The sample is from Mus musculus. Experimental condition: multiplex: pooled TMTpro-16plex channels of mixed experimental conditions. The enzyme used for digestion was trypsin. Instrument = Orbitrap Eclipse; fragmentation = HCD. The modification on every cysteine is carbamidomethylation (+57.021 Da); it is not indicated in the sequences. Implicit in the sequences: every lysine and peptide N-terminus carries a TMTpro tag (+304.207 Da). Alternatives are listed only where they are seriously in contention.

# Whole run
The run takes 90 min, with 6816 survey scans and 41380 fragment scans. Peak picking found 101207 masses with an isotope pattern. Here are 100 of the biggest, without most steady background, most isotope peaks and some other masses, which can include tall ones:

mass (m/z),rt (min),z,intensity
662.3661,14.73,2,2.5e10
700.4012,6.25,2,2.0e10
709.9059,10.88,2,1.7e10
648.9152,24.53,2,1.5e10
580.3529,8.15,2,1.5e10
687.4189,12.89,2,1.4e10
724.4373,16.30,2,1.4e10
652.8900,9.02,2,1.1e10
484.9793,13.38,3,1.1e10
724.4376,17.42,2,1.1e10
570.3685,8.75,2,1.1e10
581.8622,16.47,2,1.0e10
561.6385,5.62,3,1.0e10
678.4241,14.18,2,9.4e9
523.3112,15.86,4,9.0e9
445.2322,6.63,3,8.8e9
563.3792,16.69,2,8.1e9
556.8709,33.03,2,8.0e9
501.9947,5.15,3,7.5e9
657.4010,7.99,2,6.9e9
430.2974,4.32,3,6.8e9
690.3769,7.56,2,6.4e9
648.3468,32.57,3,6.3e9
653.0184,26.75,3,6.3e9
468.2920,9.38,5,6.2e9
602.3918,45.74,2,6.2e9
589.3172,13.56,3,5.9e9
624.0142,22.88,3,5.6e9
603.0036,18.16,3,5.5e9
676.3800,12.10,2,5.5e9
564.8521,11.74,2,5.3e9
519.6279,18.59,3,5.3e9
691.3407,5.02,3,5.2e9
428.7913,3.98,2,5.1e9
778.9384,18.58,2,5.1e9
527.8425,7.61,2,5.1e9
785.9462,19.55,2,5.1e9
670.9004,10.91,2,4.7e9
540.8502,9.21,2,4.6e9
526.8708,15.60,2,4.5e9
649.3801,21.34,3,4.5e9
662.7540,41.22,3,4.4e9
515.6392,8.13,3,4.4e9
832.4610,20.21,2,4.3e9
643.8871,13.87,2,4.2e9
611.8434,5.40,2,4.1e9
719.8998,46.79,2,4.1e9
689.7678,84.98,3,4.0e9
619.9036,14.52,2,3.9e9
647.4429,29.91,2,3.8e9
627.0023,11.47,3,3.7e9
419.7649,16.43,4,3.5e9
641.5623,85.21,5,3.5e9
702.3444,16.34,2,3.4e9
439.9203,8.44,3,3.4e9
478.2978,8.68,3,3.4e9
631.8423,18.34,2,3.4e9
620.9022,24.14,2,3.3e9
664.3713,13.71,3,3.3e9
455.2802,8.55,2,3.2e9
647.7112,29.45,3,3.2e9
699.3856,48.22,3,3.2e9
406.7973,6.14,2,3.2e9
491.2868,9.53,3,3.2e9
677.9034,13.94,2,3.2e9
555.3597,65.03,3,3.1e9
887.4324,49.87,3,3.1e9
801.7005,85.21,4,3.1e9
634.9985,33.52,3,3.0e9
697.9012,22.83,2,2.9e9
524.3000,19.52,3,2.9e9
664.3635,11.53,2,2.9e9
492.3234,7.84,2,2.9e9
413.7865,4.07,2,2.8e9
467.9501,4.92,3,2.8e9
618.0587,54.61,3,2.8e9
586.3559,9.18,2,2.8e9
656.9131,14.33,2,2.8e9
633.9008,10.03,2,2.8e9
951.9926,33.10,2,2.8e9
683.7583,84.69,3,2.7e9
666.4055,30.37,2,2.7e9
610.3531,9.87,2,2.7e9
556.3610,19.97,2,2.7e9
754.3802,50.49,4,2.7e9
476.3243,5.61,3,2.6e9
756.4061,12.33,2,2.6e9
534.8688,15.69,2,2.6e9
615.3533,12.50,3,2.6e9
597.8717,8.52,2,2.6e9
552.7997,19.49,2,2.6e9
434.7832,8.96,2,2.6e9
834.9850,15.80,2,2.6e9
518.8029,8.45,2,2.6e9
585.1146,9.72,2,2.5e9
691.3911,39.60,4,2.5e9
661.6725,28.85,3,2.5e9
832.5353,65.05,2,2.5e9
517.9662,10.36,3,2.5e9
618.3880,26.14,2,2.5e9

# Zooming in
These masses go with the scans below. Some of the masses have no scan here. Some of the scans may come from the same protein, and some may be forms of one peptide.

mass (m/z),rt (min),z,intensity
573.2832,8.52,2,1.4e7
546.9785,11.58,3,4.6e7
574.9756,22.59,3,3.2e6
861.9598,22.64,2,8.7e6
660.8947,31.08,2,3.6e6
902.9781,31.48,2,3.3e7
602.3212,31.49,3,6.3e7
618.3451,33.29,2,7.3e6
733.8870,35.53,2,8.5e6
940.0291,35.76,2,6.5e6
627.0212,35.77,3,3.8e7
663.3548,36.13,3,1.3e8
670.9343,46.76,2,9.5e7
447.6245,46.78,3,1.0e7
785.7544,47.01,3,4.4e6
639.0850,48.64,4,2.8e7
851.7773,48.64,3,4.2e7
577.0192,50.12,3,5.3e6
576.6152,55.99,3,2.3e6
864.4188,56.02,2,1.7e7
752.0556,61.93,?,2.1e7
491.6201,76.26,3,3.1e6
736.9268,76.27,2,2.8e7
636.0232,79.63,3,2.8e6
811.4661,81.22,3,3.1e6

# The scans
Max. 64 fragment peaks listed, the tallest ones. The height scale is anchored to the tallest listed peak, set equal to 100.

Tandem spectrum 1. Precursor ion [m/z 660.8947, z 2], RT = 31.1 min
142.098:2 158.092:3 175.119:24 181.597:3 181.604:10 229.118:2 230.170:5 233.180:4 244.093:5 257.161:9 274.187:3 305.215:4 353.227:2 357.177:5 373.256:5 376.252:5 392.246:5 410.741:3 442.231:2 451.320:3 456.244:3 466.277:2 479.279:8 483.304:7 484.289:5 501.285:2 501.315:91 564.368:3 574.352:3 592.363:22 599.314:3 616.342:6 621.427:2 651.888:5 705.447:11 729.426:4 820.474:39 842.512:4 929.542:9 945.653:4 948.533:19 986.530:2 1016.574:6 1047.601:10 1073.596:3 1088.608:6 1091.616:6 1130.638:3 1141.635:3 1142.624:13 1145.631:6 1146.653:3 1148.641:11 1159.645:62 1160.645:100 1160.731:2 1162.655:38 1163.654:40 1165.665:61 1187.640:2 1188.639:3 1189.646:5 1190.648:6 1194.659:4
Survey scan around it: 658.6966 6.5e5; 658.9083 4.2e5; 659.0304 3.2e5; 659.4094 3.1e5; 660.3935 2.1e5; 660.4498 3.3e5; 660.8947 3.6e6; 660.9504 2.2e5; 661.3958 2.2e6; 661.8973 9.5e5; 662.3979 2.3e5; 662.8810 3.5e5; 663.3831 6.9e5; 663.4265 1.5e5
Best candidate: SSILDQVVR
Assignment confidence: 0.99
From: Large ribosomal subunit protein mL65 (Mrps30, Q9D0G0)
What each peak is:
- 175.119: y1
- 274.187: y2
- 373.256: y3
- 501.315: y4
- 616.342: y5
- 729.426: y6
- 842.512: y7
- 929.542: y8
- 392.246: b1
- 479.279: b2
- 592.363: b3
- 705.447: b4
- 820.474: b5
- 948.533: b6
- 1047.601: b7
- 158.092: y1-NH3
- 257.161: y2-NH3
- 483.304: y4-H2O
- 484.289: y4-NH3
- 599.314: y5-NH3
- 574.352: b3-H2O
- 564.368: a3
- 651.888: precursor-H2O++
- 357.177: internal LDQ
- 442.231: internal DQVV
- 456.244: internal LDQV
- 305.215: intact tag

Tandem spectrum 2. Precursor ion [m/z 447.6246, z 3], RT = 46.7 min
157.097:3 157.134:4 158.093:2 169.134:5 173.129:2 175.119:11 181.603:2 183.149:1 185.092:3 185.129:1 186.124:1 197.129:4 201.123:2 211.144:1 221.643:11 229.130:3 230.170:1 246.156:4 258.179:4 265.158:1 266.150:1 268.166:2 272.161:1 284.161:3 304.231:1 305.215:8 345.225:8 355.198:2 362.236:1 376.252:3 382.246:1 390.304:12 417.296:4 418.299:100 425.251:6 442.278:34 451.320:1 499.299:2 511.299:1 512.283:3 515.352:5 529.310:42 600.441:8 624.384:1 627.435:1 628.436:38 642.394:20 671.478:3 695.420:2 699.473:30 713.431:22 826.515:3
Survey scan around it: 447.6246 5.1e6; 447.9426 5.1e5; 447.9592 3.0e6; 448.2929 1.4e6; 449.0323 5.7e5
Best candidate: LPLAISPVAR
Assignment confidence: 0.99
From: Tubulin--tyrosine ligase-like protein 12 (Ttll12, Q3UDE2)
What each peak is:
- 175.119: y1
- 246.156: y2
- 345.225: y3
- 442.278: y4
- 221.643: y4++
- 529.310: y5
- 265.158: y5++
- 642.394: y6
- 713.431: y7
- 826.515: y8
- 418.299: b1
- 515.352: b2
- 628.436: b3
- 699.473: b4
- 158.093: y1-NH3
- 229.130: y2-NH3
- 425.251: y4-NH3
- 511.299: y5-H2O
- 512.283: y5-NH3
- 624.384: y6-H2O
- 695.420: y7-H2O
- 390.304: a1
- 600.441: a3
- 671.478: a4
- 157.097: internal SP-CO
- 157.134: internal LA-CO
- 169.134: internal PV-CO
- 173.129: internal IS-CO
- 183.149: internal PL-CO
- 185.092: internal SP
- 185.129: internal LA
- 197.129: internal PV
- 201.123: internal IS
- 211.144: internal PL
- 266.150: internal SPV-H2O
- 268.166: internal PVA
- 272.161: internal AIS
- 284.161: internal SPV
- 355.198: internal SPVA
- 305.215: intact tag

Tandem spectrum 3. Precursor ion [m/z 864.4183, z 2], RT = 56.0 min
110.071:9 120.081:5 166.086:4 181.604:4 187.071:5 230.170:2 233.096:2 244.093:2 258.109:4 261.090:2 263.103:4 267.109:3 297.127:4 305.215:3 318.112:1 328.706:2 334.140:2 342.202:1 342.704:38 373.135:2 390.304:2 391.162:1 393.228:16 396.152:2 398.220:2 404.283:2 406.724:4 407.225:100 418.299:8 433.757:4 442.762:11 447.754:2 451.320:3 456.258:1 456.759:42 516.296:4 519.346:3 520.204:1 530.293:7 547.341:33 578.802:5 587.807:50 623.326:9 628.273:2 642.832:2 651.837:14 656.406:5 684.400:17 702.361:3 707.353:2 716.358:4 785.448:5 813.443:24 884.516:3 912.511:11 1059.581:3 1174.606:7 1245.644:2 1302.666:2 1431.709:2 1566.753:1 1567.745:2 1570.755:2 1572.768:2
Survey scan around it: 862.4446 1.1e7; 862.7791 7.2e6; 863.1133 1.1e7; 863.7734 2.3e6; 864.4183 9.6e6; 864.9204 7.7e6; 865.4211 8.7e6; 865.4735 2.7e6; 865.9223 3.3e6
Best candidate: LEHEVFDAGEMF
Assignment confidence: 0.99
From: Tubulin--tyrosine ligase-like protein 12 (Ttll12, Q3UDE2)
What each peak is:
- 166.086: y1
- 297.127: y2
- 418.299: b1
- 547.341: b2
- 684.400: b3
- 813.443: b4
- 912.511: b5
- 1059.581: b6
- 530.293: b6++
- 1174.606: b7
- 587.807: b7++
- 1245.644: b8
- 623.326: b8++
- 1302.666: b9
- 651.837: b9++
- 1431.709: b10
- 716.358: b10++
- 578.802: b7-H2O++
- 642.832: b9-H2O++
- 707.353: b10-H2O++
- 390.304: a1
- 519.346: a2
- 656.406: a3
- 785.448: a4
- 884.516: a5
- 187.071: internal DA
- 233.096: internal EM-CO
- 244.093: internal DAG
- 258.109: internal AGE
- 261.090: internal EM
- 263.103: internal FD
- 267.109: internal EH
- 318.112: internal GEM
- 334.140: internal FDA
- 373.135: internal DAGE
- 391.162: internal FDAG
- 396.152: internal EHE
- 110.071: immonium H
- 120.081: immonium F
- 305.215: intact tag

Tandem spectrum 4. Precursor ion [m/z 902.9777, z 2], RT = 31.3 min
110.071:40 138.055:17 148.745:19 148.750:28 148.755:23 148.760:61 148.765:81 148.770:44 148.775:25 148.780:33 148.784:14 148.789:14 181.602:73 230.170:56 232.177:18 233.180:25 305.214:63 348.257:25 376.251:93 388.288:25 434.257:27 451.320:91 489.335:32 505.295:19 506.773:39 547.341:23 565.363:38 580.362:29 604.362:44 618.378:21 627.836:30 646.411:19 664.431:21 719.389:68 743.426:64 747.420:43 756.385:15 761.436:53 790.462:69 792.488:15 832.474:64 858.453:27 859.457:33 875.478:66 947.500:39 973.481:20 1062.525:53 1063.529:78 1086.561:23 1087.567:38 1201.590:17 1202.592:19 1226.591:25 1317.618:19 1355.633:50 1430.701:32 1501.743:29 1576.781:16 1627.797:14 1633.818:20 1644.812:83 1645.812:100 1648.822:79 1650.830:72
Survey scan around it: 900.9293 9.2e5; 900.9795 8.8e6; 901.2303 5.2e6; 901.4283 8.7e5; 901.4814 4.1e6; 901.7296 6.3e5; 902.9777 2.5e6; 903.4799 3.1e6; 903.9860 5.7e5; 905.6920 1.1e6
Best candidate: ALDDLDDYEK
Assignment confidence: 0.99
From: Tubulin--tyrosine ligase-like protein 12 (Ttll12, Q3UDE2)
What each peak is:
- 451.320: y1
- 580.362: y2
- 743.426: y3
- 858.453: y4
- 973.481: y5
- 1086.561: y6
- 1201.590: y7
- 376.251: b1
- 489.335: b2
- 604.362: b3
- 719.389: b4
- 832.474: b5
- 947.500: b6
- 1062.525: b7
- 348.257: a1
- 305.214: intact tag
- 1202.592: y7 isotope

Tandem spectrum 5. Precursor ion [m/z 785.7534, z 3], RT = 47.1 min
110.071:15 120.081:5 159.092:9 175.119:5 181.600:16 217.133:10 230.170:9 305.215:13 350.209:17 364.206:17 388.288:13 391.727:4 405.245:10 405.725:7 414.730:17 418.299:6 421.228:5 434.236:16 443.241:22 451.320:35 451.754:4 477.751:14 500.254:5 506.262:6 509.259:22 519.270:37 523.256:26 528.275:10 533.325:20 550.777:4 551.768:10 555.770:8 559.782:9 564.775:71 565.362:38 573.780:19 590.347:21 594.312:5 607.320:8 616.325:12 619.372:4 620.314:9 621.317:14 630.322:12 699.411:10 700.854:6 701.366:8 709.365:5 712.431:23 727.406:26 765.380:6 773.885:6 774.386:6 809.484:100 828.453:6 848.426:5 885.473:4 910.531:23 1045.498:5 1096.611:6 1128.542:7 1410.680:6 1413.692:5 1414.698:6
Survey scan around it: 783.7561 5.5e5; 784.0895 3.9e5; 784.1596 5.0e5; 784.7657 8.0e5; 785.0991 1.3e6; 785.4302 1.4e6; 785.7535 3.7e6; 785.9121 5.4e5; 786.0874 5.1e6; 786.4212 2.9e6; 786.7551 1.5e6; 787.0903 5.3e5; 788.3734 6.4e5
Best candidate: LDGHTGCTLWTPFNK
Assignment confidence: 0.99
From: TBC1 domain family member 9B (Tbc1d9b, Q5SVR0)
What each peak is:
- 451.320: y1
- 565.362: y2
- 712.431: y3
- 809.484: y4
- 405.245: y4++
- 910.531: y5
- 1096.611: y6
- 418.299: b1
- 533.325: b2
- 590.347: b3
- 727.406: b4
- 364.206: b4++
- 828.453: b5
- 414.730: b5++
- 885.473: b6
- 443.241: b6++
- 1045.498: b7
- 523.256: b7++
- 573.780: b8++
- 630.322: b9++
- 773.885: b11++
- 405.725: b5-H2O++
- 434.236: b6-H2O++
- 1128.542: b8-H2O
- 564.775: b8-H2O++
- 621.317: b9-H2O++
- 699.411: a4
- 110.071: immonium H
- 120.081: immonium F
- 159.092: immonium W
- 305.215: intact tag
- 774.386: b11++ isotope

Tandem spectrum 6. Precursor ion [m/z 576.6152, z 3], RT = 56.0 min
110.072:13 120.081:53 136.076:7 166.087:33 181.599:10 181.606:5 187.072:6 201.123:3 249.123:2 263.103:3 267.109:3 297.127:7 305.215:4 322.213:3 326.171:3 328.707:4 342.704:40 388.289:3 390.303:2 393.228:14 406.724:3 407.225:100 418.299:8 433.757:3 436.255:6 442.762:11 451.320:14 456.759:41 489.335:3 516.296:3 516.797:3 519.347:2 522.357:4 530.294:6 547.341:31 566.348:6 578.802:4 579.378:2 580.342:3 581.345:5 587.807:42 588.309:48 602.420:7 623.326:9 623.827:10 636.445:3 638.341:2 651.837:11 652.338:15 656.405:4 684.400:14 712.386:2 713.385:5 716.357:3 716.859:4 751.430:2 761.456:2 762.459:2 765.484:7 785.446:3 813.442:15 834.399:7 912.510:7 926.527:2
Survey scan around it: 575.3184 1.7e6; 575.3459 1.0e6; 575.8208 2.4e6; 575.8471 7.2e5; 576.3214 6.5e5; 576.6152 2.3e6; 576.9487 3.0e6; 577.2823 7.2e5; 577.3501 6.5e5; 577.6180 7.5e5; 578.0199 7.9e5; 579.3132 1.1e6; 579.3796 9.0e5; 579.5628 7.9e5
Same neutral mass as scan 3, at another charge and at about the same time. Recurring here: that scan's b5, b6++, b7++, b8++, b9++, b10++, y1 and y2.
Best candidate: LEHEVFDAGEMF
Assignment confidence: 0.99
From: Tubulin--tyrosine ligase-like protein 12 (Ttll12, Q3UDE2)
What each peak is:
- 166.087: y1
- 297.127: y2
- 418.299: b1
- 547.341: b2
- 684.400: b3
- 342.704: b3++
- 813.442: b4
- 407.225: b4++
- 912.510: b5
- 456.759: b5++
- 530.294: b6++
- 587.807: b7++
- 623.326: b8++
- 651.837: b9++
- 716.357: b10++
- 578.802: b7-H2O++
- 390.303: a1
- 519.347: a2
- 656.405: a3
- 785.446: a4
- 187.072: internal DA
- 263.103: internal FD
- 267.109: internal EH
- 110.072: immonium H
- 120.081: immonium F
- 305.215: intact tag
- 588.309: b7++ isotope
- 623.827: b8++ isotope
- 652.338: b9++ isotope
- 716.859: b10++ isotope

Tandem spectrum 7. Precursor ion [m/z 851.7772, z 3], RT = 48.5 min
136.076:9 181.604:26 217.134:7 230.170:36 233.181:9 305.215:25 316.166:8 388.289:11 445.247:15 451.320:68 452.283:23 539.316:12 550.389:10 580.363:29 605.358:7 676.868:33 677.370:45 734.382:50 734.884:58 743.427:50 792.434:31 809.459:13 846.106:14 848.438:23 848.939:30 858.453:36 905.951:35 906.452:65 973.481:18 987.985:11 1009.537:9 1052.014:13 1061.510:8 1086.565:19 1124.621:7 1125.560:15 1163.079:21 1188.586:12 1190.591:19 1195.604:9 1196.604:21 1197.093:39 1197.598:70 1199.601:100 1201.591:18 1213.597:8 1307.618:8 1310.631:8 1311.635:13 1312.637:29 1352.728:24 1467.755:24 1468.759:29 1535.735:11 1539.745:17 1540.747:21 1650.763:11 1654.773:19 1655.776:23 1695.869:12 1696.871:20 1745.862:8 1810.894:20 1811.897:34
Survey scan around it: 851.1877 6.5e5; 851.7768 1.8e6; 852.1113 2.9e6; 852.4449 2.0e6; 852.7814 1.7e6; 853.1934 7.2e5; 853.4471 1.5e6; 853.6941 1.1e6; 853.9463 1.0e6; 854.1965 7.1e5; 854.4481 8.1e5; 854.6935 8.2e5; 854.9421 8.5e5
Relative to scan 4, the neutral mass is about 748.37 Da heavier. Recurring here: that scan's y1, y2, y3, y4, y5, y6 and y7. Shifted by that mass: scan 4's b1 to 1124.621 (b7 here), b3 to 1352.728 (b9 here), b4 to 1467.755 (b10 here), b6 to 1695.869 (b12 here), b7 to 1810.894 (b13 here).
Best candidate: FSNRPFALDDLDDYEK
Assignment confidence: 0.99
From: Tubulin--tyrosine ligase-like protein 12 (Ttll12, Q3UDE2)
What each peak is:
- 451.320: y1
- 580.363: y2
- 743.427: y3
- 858.453: y4
- 973.481: y5
- 1086.565: y6
- 1201.591: y7
- 452.283: b1
- 539.316: b2
- 809.459: b4
- 1124.621: b7
- 1352.728: b9
- 676.868: b9++
- 1467.755: b10
- 734.382: b10++
- 1695.869: b12
- 848.438: b12++
- 1810.894: b13
- 905.951: b13++
- 1052.014: b15++
- 792.434: b4-NH3
- 445.247: b5-NH3++
- 846.106: precursor-NH3+++
- 316.166: internal PFA
- 136.076: immonium Y
- 305.215: intact tag
- 677.370: b9++ isotope
- 734.884: b10++ isotope
- 848.939: b12++ isotope
- 906.452: b13++ isotope
- 1468.759: b10 isotope
- 1696.871: b12 isotope
- 1811.897: b13 isotope

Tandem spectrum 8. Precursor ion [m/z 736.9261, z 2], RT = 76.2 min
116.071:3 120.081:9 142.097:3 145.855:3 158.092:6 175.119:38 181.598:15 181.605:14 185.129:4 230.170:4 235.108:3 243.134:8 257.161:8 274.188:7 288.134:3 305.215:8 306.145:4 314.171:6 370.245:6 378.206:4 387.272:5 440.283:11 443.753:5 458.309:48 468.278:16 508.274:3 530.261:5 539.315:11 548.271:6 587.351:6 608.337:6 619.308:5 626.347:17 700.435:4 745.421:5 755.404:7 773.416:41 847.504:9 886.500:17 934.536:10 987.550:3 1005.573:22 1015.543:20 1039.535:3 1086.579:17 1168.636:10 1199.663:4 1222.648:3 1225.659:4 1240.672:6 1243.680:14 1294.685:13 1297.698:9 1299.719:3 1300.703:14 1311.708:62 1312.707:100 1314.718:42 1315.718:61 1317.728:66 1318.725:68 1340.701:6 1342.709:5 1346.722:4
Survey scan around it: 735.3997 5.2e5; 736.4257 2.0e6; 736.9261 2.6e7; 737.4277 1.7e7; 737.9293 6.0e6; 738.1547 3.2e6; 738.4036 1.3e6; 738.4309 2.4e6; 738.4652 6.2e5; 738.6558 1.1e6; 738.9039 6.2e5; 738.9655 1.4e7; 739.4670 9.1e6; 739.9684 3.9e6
Best candidate: YASFLEALVR
Assignment confidence: 0.99
From: Eukaryotic translation initiation factor 3 subunit J-A (Eif3j1, Q3UGC7) (or a close relative)
What each peak is:
- 175.119: y1
- 274.188: y2
- 387.272: y3
- 458.309: y4
- 587.351: y5
- 700.435: y6
- 847.504: y7
- 934.536: y8
- 1005.573: y9
- 468.278: b1
- 539.315: b2
- 626.347: b3
- 773.416: b4
- 886.500: b5
- 1015.543: b6
- 1086.579: b7
- 1199.663: b8
- 158.092: y1-NH3
- 257.161: y2-NH3
- 370.245: y3-NH3
- 608.337: b3-H2O
- 755.404: b4-H2O
- 440.283: a1
- 745.421: a4
- 987.550: a6
- 288.134: internal ASF-H2O
- 306.145: internal ASF
- 314.171: internal LEA
- 120.081: immonium F
- 305.215: intact tag

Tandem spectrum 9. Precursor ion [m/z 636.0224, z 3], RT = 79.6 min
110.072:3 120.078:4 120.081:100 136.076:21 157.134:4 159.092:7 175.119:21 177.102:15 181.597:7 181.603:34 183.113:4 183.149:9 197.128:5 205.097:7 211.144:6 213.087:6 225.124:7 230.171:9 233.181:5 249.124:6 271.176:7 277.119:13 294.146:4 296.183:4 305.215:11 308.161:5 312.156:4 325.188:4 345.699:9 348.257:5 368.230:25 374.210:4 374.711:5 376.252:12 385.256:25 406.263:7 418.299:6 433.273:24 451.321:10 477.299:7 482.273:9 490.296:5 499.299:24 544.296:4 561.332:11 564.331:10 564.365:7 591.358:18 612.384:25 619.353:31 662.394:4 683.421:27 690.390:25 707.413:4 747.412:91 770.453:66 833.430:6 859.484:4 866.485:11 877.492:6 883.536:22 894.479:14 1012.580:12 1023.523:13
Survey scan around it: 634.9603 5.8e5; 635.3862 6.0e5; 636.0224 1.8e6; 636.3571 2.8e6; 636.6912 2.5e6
Best candidate: AGWAGFELSALNPLR
Assignment confidence: 0.99
From: Polyprenal reductase (Srd5a3, Q9WUP4)
What each peak is:
- 175.119: y1
- 385.256: y3
- 499.299: y4
- 612.384: y5
- 683.421: y6
- 770.453: y7
- 883.536: y8
- 1012.580: y9
- 376.252: b1
- 433.273: b2
- 619.353: b3
- 690.390: b4
- 747.412: b5
- 894.479: b6
- 1023.523: b7
- 271.176: y2-NH3
- 368.230: y3-NH3
- 482.273: y4-NH3
- 348.257: a1
- 591.358: a3
- 662.394: a4
- 866.485: a6
- 177.102: internal GF-CO
- 183.149: internal PL-CO
- 205.097: internal GF
- 211.144: internal PL
- 249.124: internal FE-CO
- 277.119: internal FE
- 325.188: internal LNP
- 120.081: immonium F
- 159.092: immonium W
- 305.215: intact tag

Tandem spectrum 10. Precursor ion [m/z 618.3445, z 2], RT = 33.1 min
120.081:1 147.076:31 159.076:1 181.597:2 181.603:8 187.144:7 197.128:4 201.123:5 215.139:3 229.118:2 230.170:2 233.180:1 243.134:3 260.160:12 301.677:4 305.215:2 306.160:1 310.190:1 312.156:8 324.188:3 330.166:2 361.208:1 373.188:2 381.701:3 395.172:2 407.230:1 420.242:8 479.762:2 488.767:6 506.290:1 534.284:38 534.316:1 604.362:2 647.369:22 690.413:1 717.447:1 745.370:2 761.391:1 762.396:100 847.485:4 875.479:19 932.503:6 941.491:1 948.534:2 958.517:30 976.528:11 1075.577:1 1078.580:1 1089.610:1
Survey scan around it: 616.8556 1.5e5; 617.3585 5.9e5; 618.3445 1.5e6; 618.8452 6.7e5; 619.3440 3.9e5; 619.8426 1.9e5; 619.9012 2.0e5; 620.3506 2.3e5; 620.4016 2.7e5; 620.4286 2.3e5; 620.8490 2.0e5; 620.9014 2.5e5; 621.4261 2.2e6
Best candidate: DNIDITLQ
Assignment confidence: 0.99
From: ADP-ribosylation factor-like protein 8A (Arl8a, Q8VEH3) (or a close relative)
What each peak is:
- 147.076: y1
- 260.160: y2
- 361.208: y3
- 420.242: b1
- 534.284: b2
- 647.369: b3
- 762.396: b4
- 875.479: b5
- 976.528: b6
- 1089.610: b7
- 243.134: y2-NH3
- 745.370: b4-NH3
- 958.517: b6-H2O
- 506.290: a2
- 847.485: a5
- 948.534: a6
- 187.144: internal IT-CO
- 197.128: internal IT-H2O
- 201.123: internal ID-CO
- 215.139: internal IT
- 229.118: internal ID
- 312.156: internal DIT-H2O
- 330.166: internal DIT
- 305.215: intact tag

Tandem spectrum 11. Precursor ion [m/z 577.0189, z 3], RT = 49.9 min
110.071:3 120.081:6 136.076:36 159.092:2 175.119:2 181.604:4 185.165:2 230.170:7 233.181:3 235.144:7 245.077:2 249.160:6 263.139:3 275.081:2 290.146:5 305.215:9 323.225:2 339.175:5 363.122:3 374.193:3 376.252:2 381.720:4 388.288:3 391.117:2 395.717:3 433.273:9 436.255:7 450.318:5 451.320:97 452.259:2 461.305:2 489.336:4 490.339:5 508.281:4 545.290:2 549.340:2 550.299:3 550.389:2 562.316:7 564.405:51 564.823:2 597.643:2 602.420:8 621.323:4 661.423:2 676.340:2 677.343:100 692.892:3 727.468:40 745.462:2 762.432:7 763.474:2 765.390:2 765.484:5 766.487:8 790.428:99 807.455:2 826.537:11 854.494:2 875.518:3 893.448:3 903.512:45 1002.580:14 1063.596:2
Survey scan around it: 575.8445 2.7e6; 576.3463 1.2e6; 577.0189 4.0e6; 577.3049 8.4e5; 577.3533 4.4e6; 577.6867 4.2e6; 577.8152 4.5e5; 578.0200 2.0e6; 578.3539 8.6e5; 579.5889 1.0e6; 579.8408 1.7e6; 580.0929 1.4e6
Best candidate: QEDIIVYLK
Assignment confidence: 0.99
From: Transmembrane protein 192 (Tmem192, Q9CXT7)
What each peak is:
- 451.320: y1
- 564.405: y2
- 727.468: y3
- 826.537: y4
- 433.273: b1
- 562.316: b2
- 677.343: b3
- 790.428: b4
- 903.512: b5
- 1002.580: b6
- 545.290: b2-NH3
- 762.432: a4
- 875.518: a5
- 235.144: internal VY-CO
- 245.077: internal ED
- 263.139: internal VY
- 136.076: immonium Y
- 305.215: intact tag

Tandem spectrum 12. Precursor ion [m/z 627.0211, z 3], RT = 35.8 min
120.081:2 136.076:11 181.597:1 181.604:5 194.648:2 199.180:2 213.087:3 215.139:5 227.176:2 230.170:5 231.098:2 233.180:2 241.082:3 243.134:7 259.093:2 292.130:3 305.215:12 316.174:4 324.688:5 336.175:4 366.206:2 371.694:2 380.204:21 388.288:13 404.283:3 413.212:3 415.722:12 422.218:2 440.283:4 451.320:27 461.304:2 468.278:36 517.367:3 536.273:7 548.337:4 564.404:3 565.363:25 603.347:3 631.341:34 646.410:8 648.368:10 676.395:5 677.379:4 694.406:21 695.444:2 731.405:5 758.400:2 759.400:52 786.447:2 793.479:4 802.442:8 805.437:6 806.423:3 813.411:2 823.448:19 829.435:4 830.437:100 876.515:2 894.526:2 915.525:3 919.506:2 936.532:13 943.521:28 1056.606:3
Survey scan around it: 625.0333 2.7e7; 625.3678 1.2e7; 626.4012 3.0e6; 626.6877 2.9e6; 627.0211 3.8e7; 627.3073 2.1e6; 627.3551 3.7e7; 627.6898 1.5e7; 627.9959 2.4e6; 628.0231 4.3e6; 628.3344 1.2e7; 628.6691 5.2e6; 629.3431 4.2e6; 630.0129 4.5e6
Best candidate: YYQAILEENK
Assignment confidence: 0.99
From: Tubulin--tyrosine ligase-like protein 12 (Ttll12, Q3UDE2)
What each peak is:
- 451.320: y1
- 565.363: y2
- 694.406: y3
- 823.448: y4
- 936.532: y5
- 468.278: b1
- 631.341: b2
- 759.400: b3
- 830.437: b4
- 943.521: b5
- 1056.606: b6
- 548.337: y2-NH3
- 676.395: y3-H2O
- 677.379: y3-NH3
- 805.437: y4-H2O
- 806.423: y4-NH3
- 919.506: y5-NH3
- 813.411: b4-NH3
- 440.283: a1
- 603.347: a2
- 731.405: a3
- 802.442: a4
- 915.525: a5
- 199.180: internal IL-CO
- 215.139: internal LE-CO
- 227.176: internal IL
- 231.098: internal EE-CO
- 241.082: internal EE-H2O
- 243.134: internal LE
- 259.093: internal EE
- 292.130: internal YQ
- 136.076: immonium Y
- 305.215: intact tag

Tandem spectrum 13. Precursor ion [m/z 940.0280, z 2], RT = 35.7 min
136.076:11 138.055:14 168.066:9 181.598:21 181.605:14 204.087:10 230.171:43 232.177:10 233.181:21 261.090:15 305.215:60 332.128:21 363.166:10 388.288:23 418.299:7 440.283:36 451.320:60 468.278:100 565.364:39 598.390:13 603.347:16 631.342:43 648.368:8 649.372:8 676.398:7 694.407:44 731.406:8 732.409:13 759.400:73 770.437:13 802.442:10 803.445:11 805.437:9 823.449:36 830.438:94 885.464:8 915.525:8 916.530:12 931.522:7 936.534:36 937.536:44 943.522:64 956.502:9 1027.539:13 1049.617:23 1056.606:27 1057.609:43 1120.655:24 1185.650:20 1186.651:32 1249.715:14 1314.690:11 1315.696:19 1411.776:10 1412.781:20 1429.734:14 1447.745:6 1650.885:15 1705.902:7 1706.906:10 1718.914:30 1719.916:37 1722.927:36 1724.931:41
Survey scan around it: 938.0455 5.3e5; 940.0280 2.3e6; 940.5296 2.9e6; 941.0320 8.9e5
Same neutral mass as scan 12, in a different charge state and at about the same time. Recurring here: that scan's b4, b5, b6, y1, y2, y3, y4 and y5.
Best candidate: YYQAILEENK
Assignment confidence: 0.99
From: Tubulin--tyrosine ligase-like protein 12 (Ttll12, Q3UDE2)
What each peak is:
- 451.320: y1
- 565.364: y2
- 694.407: y3
- 823.449: y4
- 936.534: y5
- 1049.617: y6
- 1120.655: y7
- 1411.776: y9
- 468.278: b1
- 631.342: b2
- 759.400: b3
- 830.438: b4
- 943.522: b5
- 1056.606: b6
- 1185.650: b7
- 1314.690: b8
- 676.398: y3-H2O
- 805.437: y4-H2O
- 440.283: a1
- 603.347: a2
- 731.406: a3
- 802.442: a4
- 915.525: a5
- 931.522: precursor-NH3++
- 363.166: internal YQA
- 136.076: immonium Y
- 305.215: intact tag

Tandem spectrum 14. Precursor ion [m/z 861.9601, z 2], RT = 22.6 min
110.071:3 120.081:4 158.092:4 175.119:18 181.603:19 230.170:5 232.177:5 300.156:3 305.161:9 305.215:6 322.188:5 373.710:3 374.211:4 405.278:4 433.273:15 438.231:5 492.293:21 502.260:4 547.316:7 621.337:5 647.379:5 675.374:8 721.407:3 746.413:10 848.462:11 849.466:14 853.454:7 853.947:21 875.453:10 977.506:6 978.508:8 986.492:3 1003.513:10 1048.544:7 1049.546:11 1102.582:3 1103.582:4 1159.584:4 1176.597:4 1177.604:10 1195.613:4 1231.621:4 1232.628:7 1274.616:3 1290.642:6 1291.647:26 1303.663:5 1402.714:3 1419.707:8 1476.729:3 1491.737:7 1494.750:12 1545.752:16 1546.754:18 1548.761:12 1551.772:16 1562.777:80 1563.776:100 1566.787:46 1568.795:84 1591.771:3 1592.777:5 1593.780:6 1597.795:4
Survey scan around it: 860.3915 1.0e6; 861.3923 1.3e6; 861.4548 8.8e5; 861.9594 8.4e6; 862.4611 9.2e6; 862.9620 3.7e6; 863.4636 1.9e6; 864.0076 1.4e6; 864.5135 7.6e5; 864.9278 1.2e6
Best candidate: QNQAEQVEAVFR
Assignment confidence: 0.99
From: Large ribosomal subunit protein mL65 (Mrps30, Q9D0G0)
What each peak is:
- 175.119: y1
- 322.188: y2
- 492.293: y4
- 621.337: y5
- 848.462: y7
- 977.506: y8
- 1048.544: y9
- 1176.597: y10
- 1290.642: y11
- 433.273: b1
- 547.316: b2
- 675.374: b3
- 746.413: b4
- 875.453: b5
- 1003.513: b6
- 1102.582: b7
- 1231.621: b8
- 158.092: y1-NH3
- 305.161: y2-NH3
- 1159.584: y10-NH3
- 986.492: b6-NH3
- 405.278: a1
- 647.379: a3
- 853.454: precursor-NH3++
- 300.156: internal VEA
- 120.081: immonium F
- 305.215: intact tag
- 1103.582: b7 isotope

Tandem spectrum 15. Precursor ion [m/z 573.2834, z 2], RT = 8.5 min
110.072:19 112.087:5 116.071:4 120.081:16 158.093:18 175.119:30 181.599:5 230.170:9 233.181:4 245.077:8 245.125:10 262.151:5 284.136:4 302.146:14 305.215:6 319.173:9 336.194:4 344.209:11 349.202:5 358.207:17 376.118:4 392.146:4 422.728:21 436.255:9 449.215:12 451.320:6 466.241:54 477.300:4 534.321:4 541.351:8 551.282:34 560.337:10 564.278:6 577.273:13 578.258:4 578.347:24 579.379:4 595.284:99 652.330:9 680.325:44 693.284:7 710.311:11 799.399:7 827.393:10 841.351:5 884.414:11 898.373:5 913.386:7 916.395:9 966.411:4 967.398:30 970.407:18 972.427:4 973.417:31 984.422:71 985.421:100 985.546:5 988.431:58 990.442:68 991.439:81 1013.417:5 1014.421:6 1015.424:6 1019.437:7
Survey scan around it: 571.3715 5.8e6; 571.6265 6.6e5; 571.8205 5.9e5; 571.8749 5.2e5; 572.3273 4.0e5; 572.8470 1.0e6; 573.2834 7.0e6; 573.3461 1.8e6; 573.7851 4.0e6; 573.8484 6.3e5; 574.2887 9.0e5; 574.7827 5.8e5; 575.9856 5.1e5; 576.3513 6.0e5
Best candidate: MDEFGSR
Assignment confidence: 0.99
From: Tubulin--tyrosine ligase-like protein 12 (Ttll12, Q3UDE2)
What each peak is:
- 175.119: y1
- 262.151: y2
- 319.173: y3
- 466.241: y4
- 595.284: y5
- 710.311: y6
- 436.255: b1
- 551.282: b2
- 680.325: b3
- 827.393: b4
- 884.414: b5
- 158.093: y1-NH3
- 245.125: y2-NH3
- 302.146: y3-NH3
- 449.215: y4-NH3
- 577.273: y5-H2O
- 578.258: y5-NH3
- 693.284: y6-NH3
- 652.330: a3
- 799.399: a4
- 564.278: precursor-H2O++
- 392.146: internal DEF
- 112.087: immonium R-NH3
- 120.081: immonium F
- 305.215: intact tag

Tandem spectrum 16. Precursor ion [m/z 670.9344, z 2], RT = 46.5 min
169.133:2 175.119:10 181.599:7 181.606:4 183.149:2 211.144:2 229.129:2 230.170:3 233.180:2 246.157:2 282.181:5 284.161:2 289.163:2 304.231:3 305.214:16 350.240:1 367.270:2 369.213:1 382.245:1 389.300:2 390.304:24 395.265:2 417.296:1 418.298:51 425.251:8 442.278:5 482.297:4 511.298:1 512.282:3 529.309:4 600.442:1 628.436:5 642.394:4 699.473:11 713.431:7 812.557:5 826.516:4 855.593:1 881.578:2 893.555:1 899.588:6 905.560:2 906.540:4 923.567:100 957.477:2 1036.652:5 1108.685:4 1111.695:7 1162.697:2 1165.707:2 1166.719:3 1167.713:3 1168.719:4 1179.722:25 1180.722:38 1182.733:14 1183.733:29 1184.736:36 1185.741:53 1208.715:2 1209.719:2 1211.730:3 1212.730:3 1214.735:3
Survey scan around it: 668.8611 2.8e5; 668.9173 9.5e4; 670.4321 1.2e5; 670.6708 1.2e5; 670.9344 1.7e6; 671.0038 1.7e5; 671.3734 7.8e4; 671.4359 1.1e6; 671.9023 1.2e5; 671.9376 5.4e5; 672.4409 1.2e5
The same neutral mass as scan 2, at another charge and at about the same time. Shared peaks include that scan's b4, y1, y2, y4, y5, y6, y7 and y8.
Best candidate: LPLAISPVAR
Assignment confidence: 0.99
From: Tubulin--tyrosine ligase-like protein 12 (Ttll12, Q3UDE2)
What each peak is:
- 175.119: y1
- 246.157: y2
- 442.278: y4
- 529.309: y5
- 642.394: y6
- 713.431: y7
- 826.516: y8
- 923.567: y9
- 418.298: b1
- 628.436: b3
- 699.473: b4
- 812.557: b5
- 899.588: b6
- 229.129: y2-NH3
- 425.251: y4-NH3
- 511.298: y5-H2O
- 512.282: y5-NH3
- 905.560: y9-H2O
- 906.540: y9-NH3
- 881.578: b6-H2O
- 390.304: a1
- 600.442: a3
- 183.149: internal PL-CO
- 211.144: internal PL
- 282.181: internal PLA
- 284.161: internal SPV
- 369.213: internal AISP
- 395.265: internal PLAI
- 482.297: internal PLAIS
- 305.214: intact tag

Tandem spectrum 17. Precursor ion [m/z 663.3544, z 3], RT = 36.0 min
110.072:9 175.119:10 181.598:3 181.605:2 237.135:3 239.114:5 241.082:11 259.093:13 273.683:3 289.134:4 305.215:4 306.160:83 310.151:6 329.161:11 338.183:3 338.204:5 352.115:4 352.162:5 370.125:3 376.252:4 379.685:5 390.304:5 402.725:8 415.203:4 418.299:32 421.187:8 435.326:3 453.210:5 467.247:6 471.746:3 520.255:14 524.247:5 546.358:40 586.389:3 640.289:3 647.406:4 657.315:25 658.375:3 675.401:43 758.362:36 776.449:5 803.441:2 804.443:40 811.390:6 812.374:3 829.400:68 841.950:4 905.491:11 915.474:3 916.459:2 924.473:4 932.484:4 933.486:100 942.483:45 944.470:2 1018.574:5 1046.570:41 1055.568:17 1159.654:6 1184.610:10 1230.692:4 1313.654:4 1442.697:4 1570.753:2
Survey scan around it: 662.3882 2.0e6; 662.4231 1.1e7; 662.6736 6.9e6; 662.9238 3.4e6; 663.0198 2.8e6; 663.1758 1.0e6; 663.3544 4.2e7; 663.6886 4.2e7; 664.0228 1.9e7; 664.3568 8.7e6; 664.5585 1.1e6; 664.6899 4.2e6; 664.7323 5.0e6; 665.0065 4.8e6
Best candidate: LQEEELLATHVDMR
Assignment confidence: 0.99
From: Coiled-coil domain-containing protein 50 (Ccdc50, Q810U5)
What each peak is:
- 175.119: y1
- 306.160: y2
- 421.187: y3
- 520.255: y4
- 657.315: y5
- 329.161: y5++
- 758.362: y6
- 379.685: y6++
- 829.400: y7
- 415.203: y7++
- 942.483: y8
- 471.746: y8++
- 1055.568: y9
- 1184.610: y10
- 1313.654: y11
- 1442.697: y12
- 1570.753: y13
- 418.299: b1
- 546.358: b2
- 675.401: b3
- 804.443: b4
- 933.486: b5
- 1046.570: b6
- 1159.654: b7
- 1230.692: b8
- 841.950: b12++
- 289.134: y2-NH3
- 640.289: y5-NH3
- 811.390: y7-H2O
- 812.374: y7-NH3
- 924.473: y8-H2O
- 658.375: b3-NH3
- 915.474: b5-H2O
- 916.459: b5-NH3
- 390.304: a1
- 647.406: a3
- 776.449: a4
- 905.491: a5
- 1018.574: a6
- 237.135: internal HV
- 239.114: internal TH
- 241.082: internal EE-H2O
- 259.093: internal EE
- 310.151: internal ATH
- 338.183: internal THV
- 352.162: internal HVD
- 453.210: internal THVD
- 110.072: immonium H
- 305.215: intact tag

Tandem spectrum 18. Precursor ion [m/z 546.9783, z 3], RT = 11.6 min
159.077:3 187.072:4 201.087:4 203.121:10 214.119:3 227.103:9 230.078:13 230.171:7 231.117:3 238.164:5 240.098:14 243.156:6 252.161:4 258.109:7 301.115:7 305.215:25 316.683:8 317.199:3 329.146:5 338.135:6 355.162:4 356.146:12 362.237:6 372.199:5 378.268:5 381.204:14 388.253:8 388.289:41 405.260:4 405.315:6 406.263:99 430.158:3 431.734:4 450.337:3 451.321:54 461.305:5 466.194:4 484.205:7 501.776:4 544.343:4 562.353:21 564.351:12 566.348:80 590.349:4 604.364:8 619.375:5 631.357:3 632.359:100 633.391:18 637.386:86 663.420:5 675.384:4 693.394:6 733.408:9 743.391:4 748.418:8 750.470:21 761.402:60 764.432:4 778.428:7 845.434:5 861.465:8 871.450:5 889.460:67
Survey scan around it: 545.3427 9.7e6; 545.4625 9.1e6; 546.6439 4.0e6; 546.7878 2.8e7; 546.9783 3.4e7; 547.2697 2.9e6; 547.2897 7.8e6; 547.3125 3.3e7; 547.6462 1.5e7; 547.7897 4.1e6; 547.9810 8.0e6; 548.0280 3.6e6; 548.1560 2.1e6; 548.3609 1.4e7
Best candidate: TPEEQLADK
Assignment confidence: 0.99
From: Eukaryotic translation initiation factor 3 subunit J-A (Eif3j1, Q3UGC7) (or a close relative)
What each peak is:
- 451.321: y1
- 566.348: y2
- 637.386: y3
- 750.470: y4
- 406.263: b1
- 632.359: b3
- 761.402: b4
- 889.460: b5
- 619.375: y3-H2O
- 743.391: b4-H2O
- 871.450: b5-H2O
- 378.268: a1
- 604.364: a3
- 733.408: a4
- 861.465: a5
- 159.077: internal AD-CO
- 187.072: internal AD
- 227.103: internal PE
- 240.098: internal EQ-H2O
- 258.109: internal EQ
- 338.135: internal PEE-H2O
- 356.146: internal PEE
- 484.205: internal PEEQ
- 305.215: intact tag

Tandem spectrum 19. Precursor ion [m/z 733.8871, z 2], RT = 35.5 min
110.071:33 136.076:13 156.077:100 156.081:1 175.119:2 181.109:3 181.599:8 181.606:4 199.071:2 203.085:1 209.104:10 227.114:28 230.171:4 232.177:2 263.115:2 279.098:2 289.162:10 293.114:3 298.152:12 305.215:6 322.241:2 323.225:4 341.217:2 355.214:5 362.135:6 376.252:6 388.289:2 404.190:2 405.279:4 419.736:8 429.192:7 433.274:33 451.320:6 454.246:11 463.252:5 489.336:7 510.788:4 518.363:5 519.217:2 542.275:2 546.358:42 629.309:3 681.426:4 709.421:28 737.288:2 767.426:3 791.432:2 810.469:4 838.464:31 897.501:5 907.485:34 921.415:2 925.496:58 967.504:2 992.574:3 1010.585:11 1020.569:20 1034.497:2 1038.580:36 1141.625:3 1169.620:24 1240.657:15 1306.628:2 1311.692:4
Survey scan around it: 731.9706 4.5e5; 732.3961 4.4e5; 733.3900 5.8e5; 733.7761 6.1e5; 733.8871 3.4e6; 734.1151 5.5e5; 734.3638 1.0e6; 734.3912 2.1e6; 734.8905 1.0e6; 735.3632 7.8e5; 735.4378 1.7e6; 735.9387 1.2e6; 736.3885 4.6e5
Best candidate: QLYESLMAAH
Assignment confidence: 0.99
From: Protein MIX23 (Mix23, Q8R3Q6)
What each peak is:
- 156.077: y1
- 227.114: y2
- 298.152: y3
- 429.192: y4
- 542.275: y5
- 629.309: y6
- 921.415: y8
- 1034.497: y9
- 433.274: b1
- 546.358: b2
- 709.421: b3
- 838.464: b4
- 925.496: b5
- 1038.580: b6
- 1169.620: b7
- 1240.657: b8
- 1311.692: b9
- 209.104: y2-H2O
- 907.485: b5-H2O
- 1020.569: b6-H2O
- 405.279: a1
- 518.363: a2
- 681.426: a3
- 810.469: a4
- 897.501: a5
- 1010.585: a6
- 1141.625: a7
- 203.085: internal MA
- 293.114: internal YE
- 110.071: immonium H
- 136.076: immonium Y
- 305.215: intact tag

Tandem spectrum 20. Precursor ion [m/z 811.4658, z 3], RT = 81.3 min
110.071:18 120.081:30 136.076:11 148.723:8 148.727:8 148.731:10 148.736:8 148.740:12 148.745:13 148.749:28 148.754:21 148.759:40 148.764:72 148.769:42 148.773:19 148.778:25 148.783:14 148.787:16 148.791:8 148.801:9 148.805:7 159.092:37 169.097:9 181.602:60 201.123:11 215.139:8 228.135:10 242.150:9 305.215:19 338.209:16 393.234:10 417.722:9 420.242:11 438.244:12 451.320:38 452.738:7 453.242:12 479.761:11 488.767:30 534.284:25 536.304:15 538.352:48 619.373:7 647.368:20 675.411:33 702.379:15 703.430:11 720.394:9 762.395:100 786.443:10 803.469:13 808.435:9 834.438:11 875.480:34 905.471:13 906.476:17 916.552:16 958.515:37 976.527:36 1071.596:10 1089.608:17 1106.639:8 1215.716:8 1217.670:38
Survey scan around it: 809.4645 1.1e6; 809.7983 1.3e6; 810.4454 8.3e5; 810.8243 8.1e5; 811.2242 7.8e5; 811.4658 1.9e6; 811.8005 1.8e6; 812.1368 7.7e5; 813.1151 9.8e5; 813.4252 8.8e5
Against scan 10, the neutral mass is about 1196.70 Da heavier. The peaks in common include that scan's b1, b2, b3, b4, b5, b6 and b7.
Best candidate: DNIDITLQWLIQHSK
Assignment confidence: 0.99
From: ADP-ribosylation factor-like protein 8A (Arl8a, Q8VEH3) (or a close relative)
What each peak is:
- 451.320: y1
- 538.352: y2
- 675.411: y3
- 338.209: y3++
- 803.469: y4
- 916.552: y5
- 1215.716: y7
- 420.242: b1
- 534.284: b2
- 647.368: b3
- 762.395: b4
- 875.480: b5
- 976.527: b6
- 1089.608: b7
- 1217.670: b8
- 786.443: y4-NH3
- 393.234: y4-H2O++
- 958.515: b6-H2O
- 1071.596: b7-H2O
- 619.373: a3
- 215.139: internal IT
- 228.135: internal NI
- 242.150: internal LQ
- 110.071: immonium H
- 159.092: immonium W
- 305.215: intact tag

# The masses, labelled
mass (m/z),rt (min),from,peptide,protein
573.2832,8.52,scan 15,MDEFGSR,Ttll12
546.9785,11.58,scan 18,TPEEQLADK,Eif3j1 (or a close relative)
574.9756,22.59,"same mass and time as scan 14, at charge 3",QNQAEQVEAVFR,Mrps30
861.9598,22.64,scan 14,QNQAEQVEAVFR,Mrps30
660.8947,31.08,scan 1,SSILDQVVR,Mrps30
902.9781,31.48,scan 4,ALDDLDDYEK,Ttll12
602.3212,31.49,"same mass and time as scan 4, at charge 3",ALDDLDDYEK,Ttll12
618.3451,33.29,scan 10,DNIDITLQ,Arl8a (or a close relative)
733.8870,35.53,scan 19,QLYESLMAAH,Mix23
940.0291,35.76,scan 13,YYQAILEENK,Ttll12
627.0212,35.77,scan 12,YYQAILEENK,Ttll12
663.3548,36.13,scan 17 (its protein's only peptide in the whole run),LQEEELLATHVDMR,Ccdc50 (rests on one peptide)
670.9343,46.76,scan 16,LPLAISPVAR,Ttll12
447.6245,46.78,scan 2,LPLAISPVAR,Ttll12
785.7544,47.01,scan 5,LDGHTGCTLWTPFNK,Tbc1d9b
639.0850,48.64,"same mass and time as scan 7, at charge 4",FSNRPFALDDLDDYEK,Ttll12
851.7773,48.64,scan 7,FSNRPFALDDLDDYEK,Ttll12
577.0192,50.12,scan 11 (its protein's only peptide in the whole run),QEDIIVYLK,Tmem192 (rests on one peptide)
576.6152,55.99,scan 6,LEHEVFDAGEMF,Ttll12
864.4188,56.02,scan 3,LEHEVFDAGEMF,Ttll12
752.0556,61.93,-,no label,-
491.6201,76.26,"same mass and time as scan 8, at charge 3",YASFLEALVR,Eif3j1 (or a close relative)
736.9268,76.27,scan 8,YASFLEALVR,Eif3j1 (or a close relative)
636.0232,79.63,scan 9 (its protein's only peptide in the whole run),AGWAGFELSALNPLR,Srd5a3 (rests on one peptide)
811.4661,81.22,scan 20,DNIDITLQWLIQHSK,Arl8a (or a close relative)

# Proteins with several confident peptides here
- Scans 1 and 14: 2 peptides of Large ribosomal subunit protein mL65 (Mrps30, Q9D0G0). These scans cover residues 168-176 and 308-319 of its 442 residues.
- Scans 2, 3, 4, 6, 7, 12, 13, 15 and 16: 6 peptides of Tubulin--tyrosine ligase-like protein 12 (Ttll12, Q3UDE2). These scans cover residues 51-62, 189-195, 273-282, 285-294 and 490-505 of its 639 residues.
- Scans 8 and 18: 2 peptides of Eukaryotic translation initiation factor 3 subunit J-A (Eif3j1, Q3UGC7). These scans cover residues 112-120 and 179-188 of its 261 residues. Each could also come from a close relative.
- Scans 10 and 20: 2 peptides of ADP-ribosylation factor-like protein 8A (Arl8a, Q8VEH3). These scans cover residues 168-182 of its 186 residues. Each could also come from a close relative.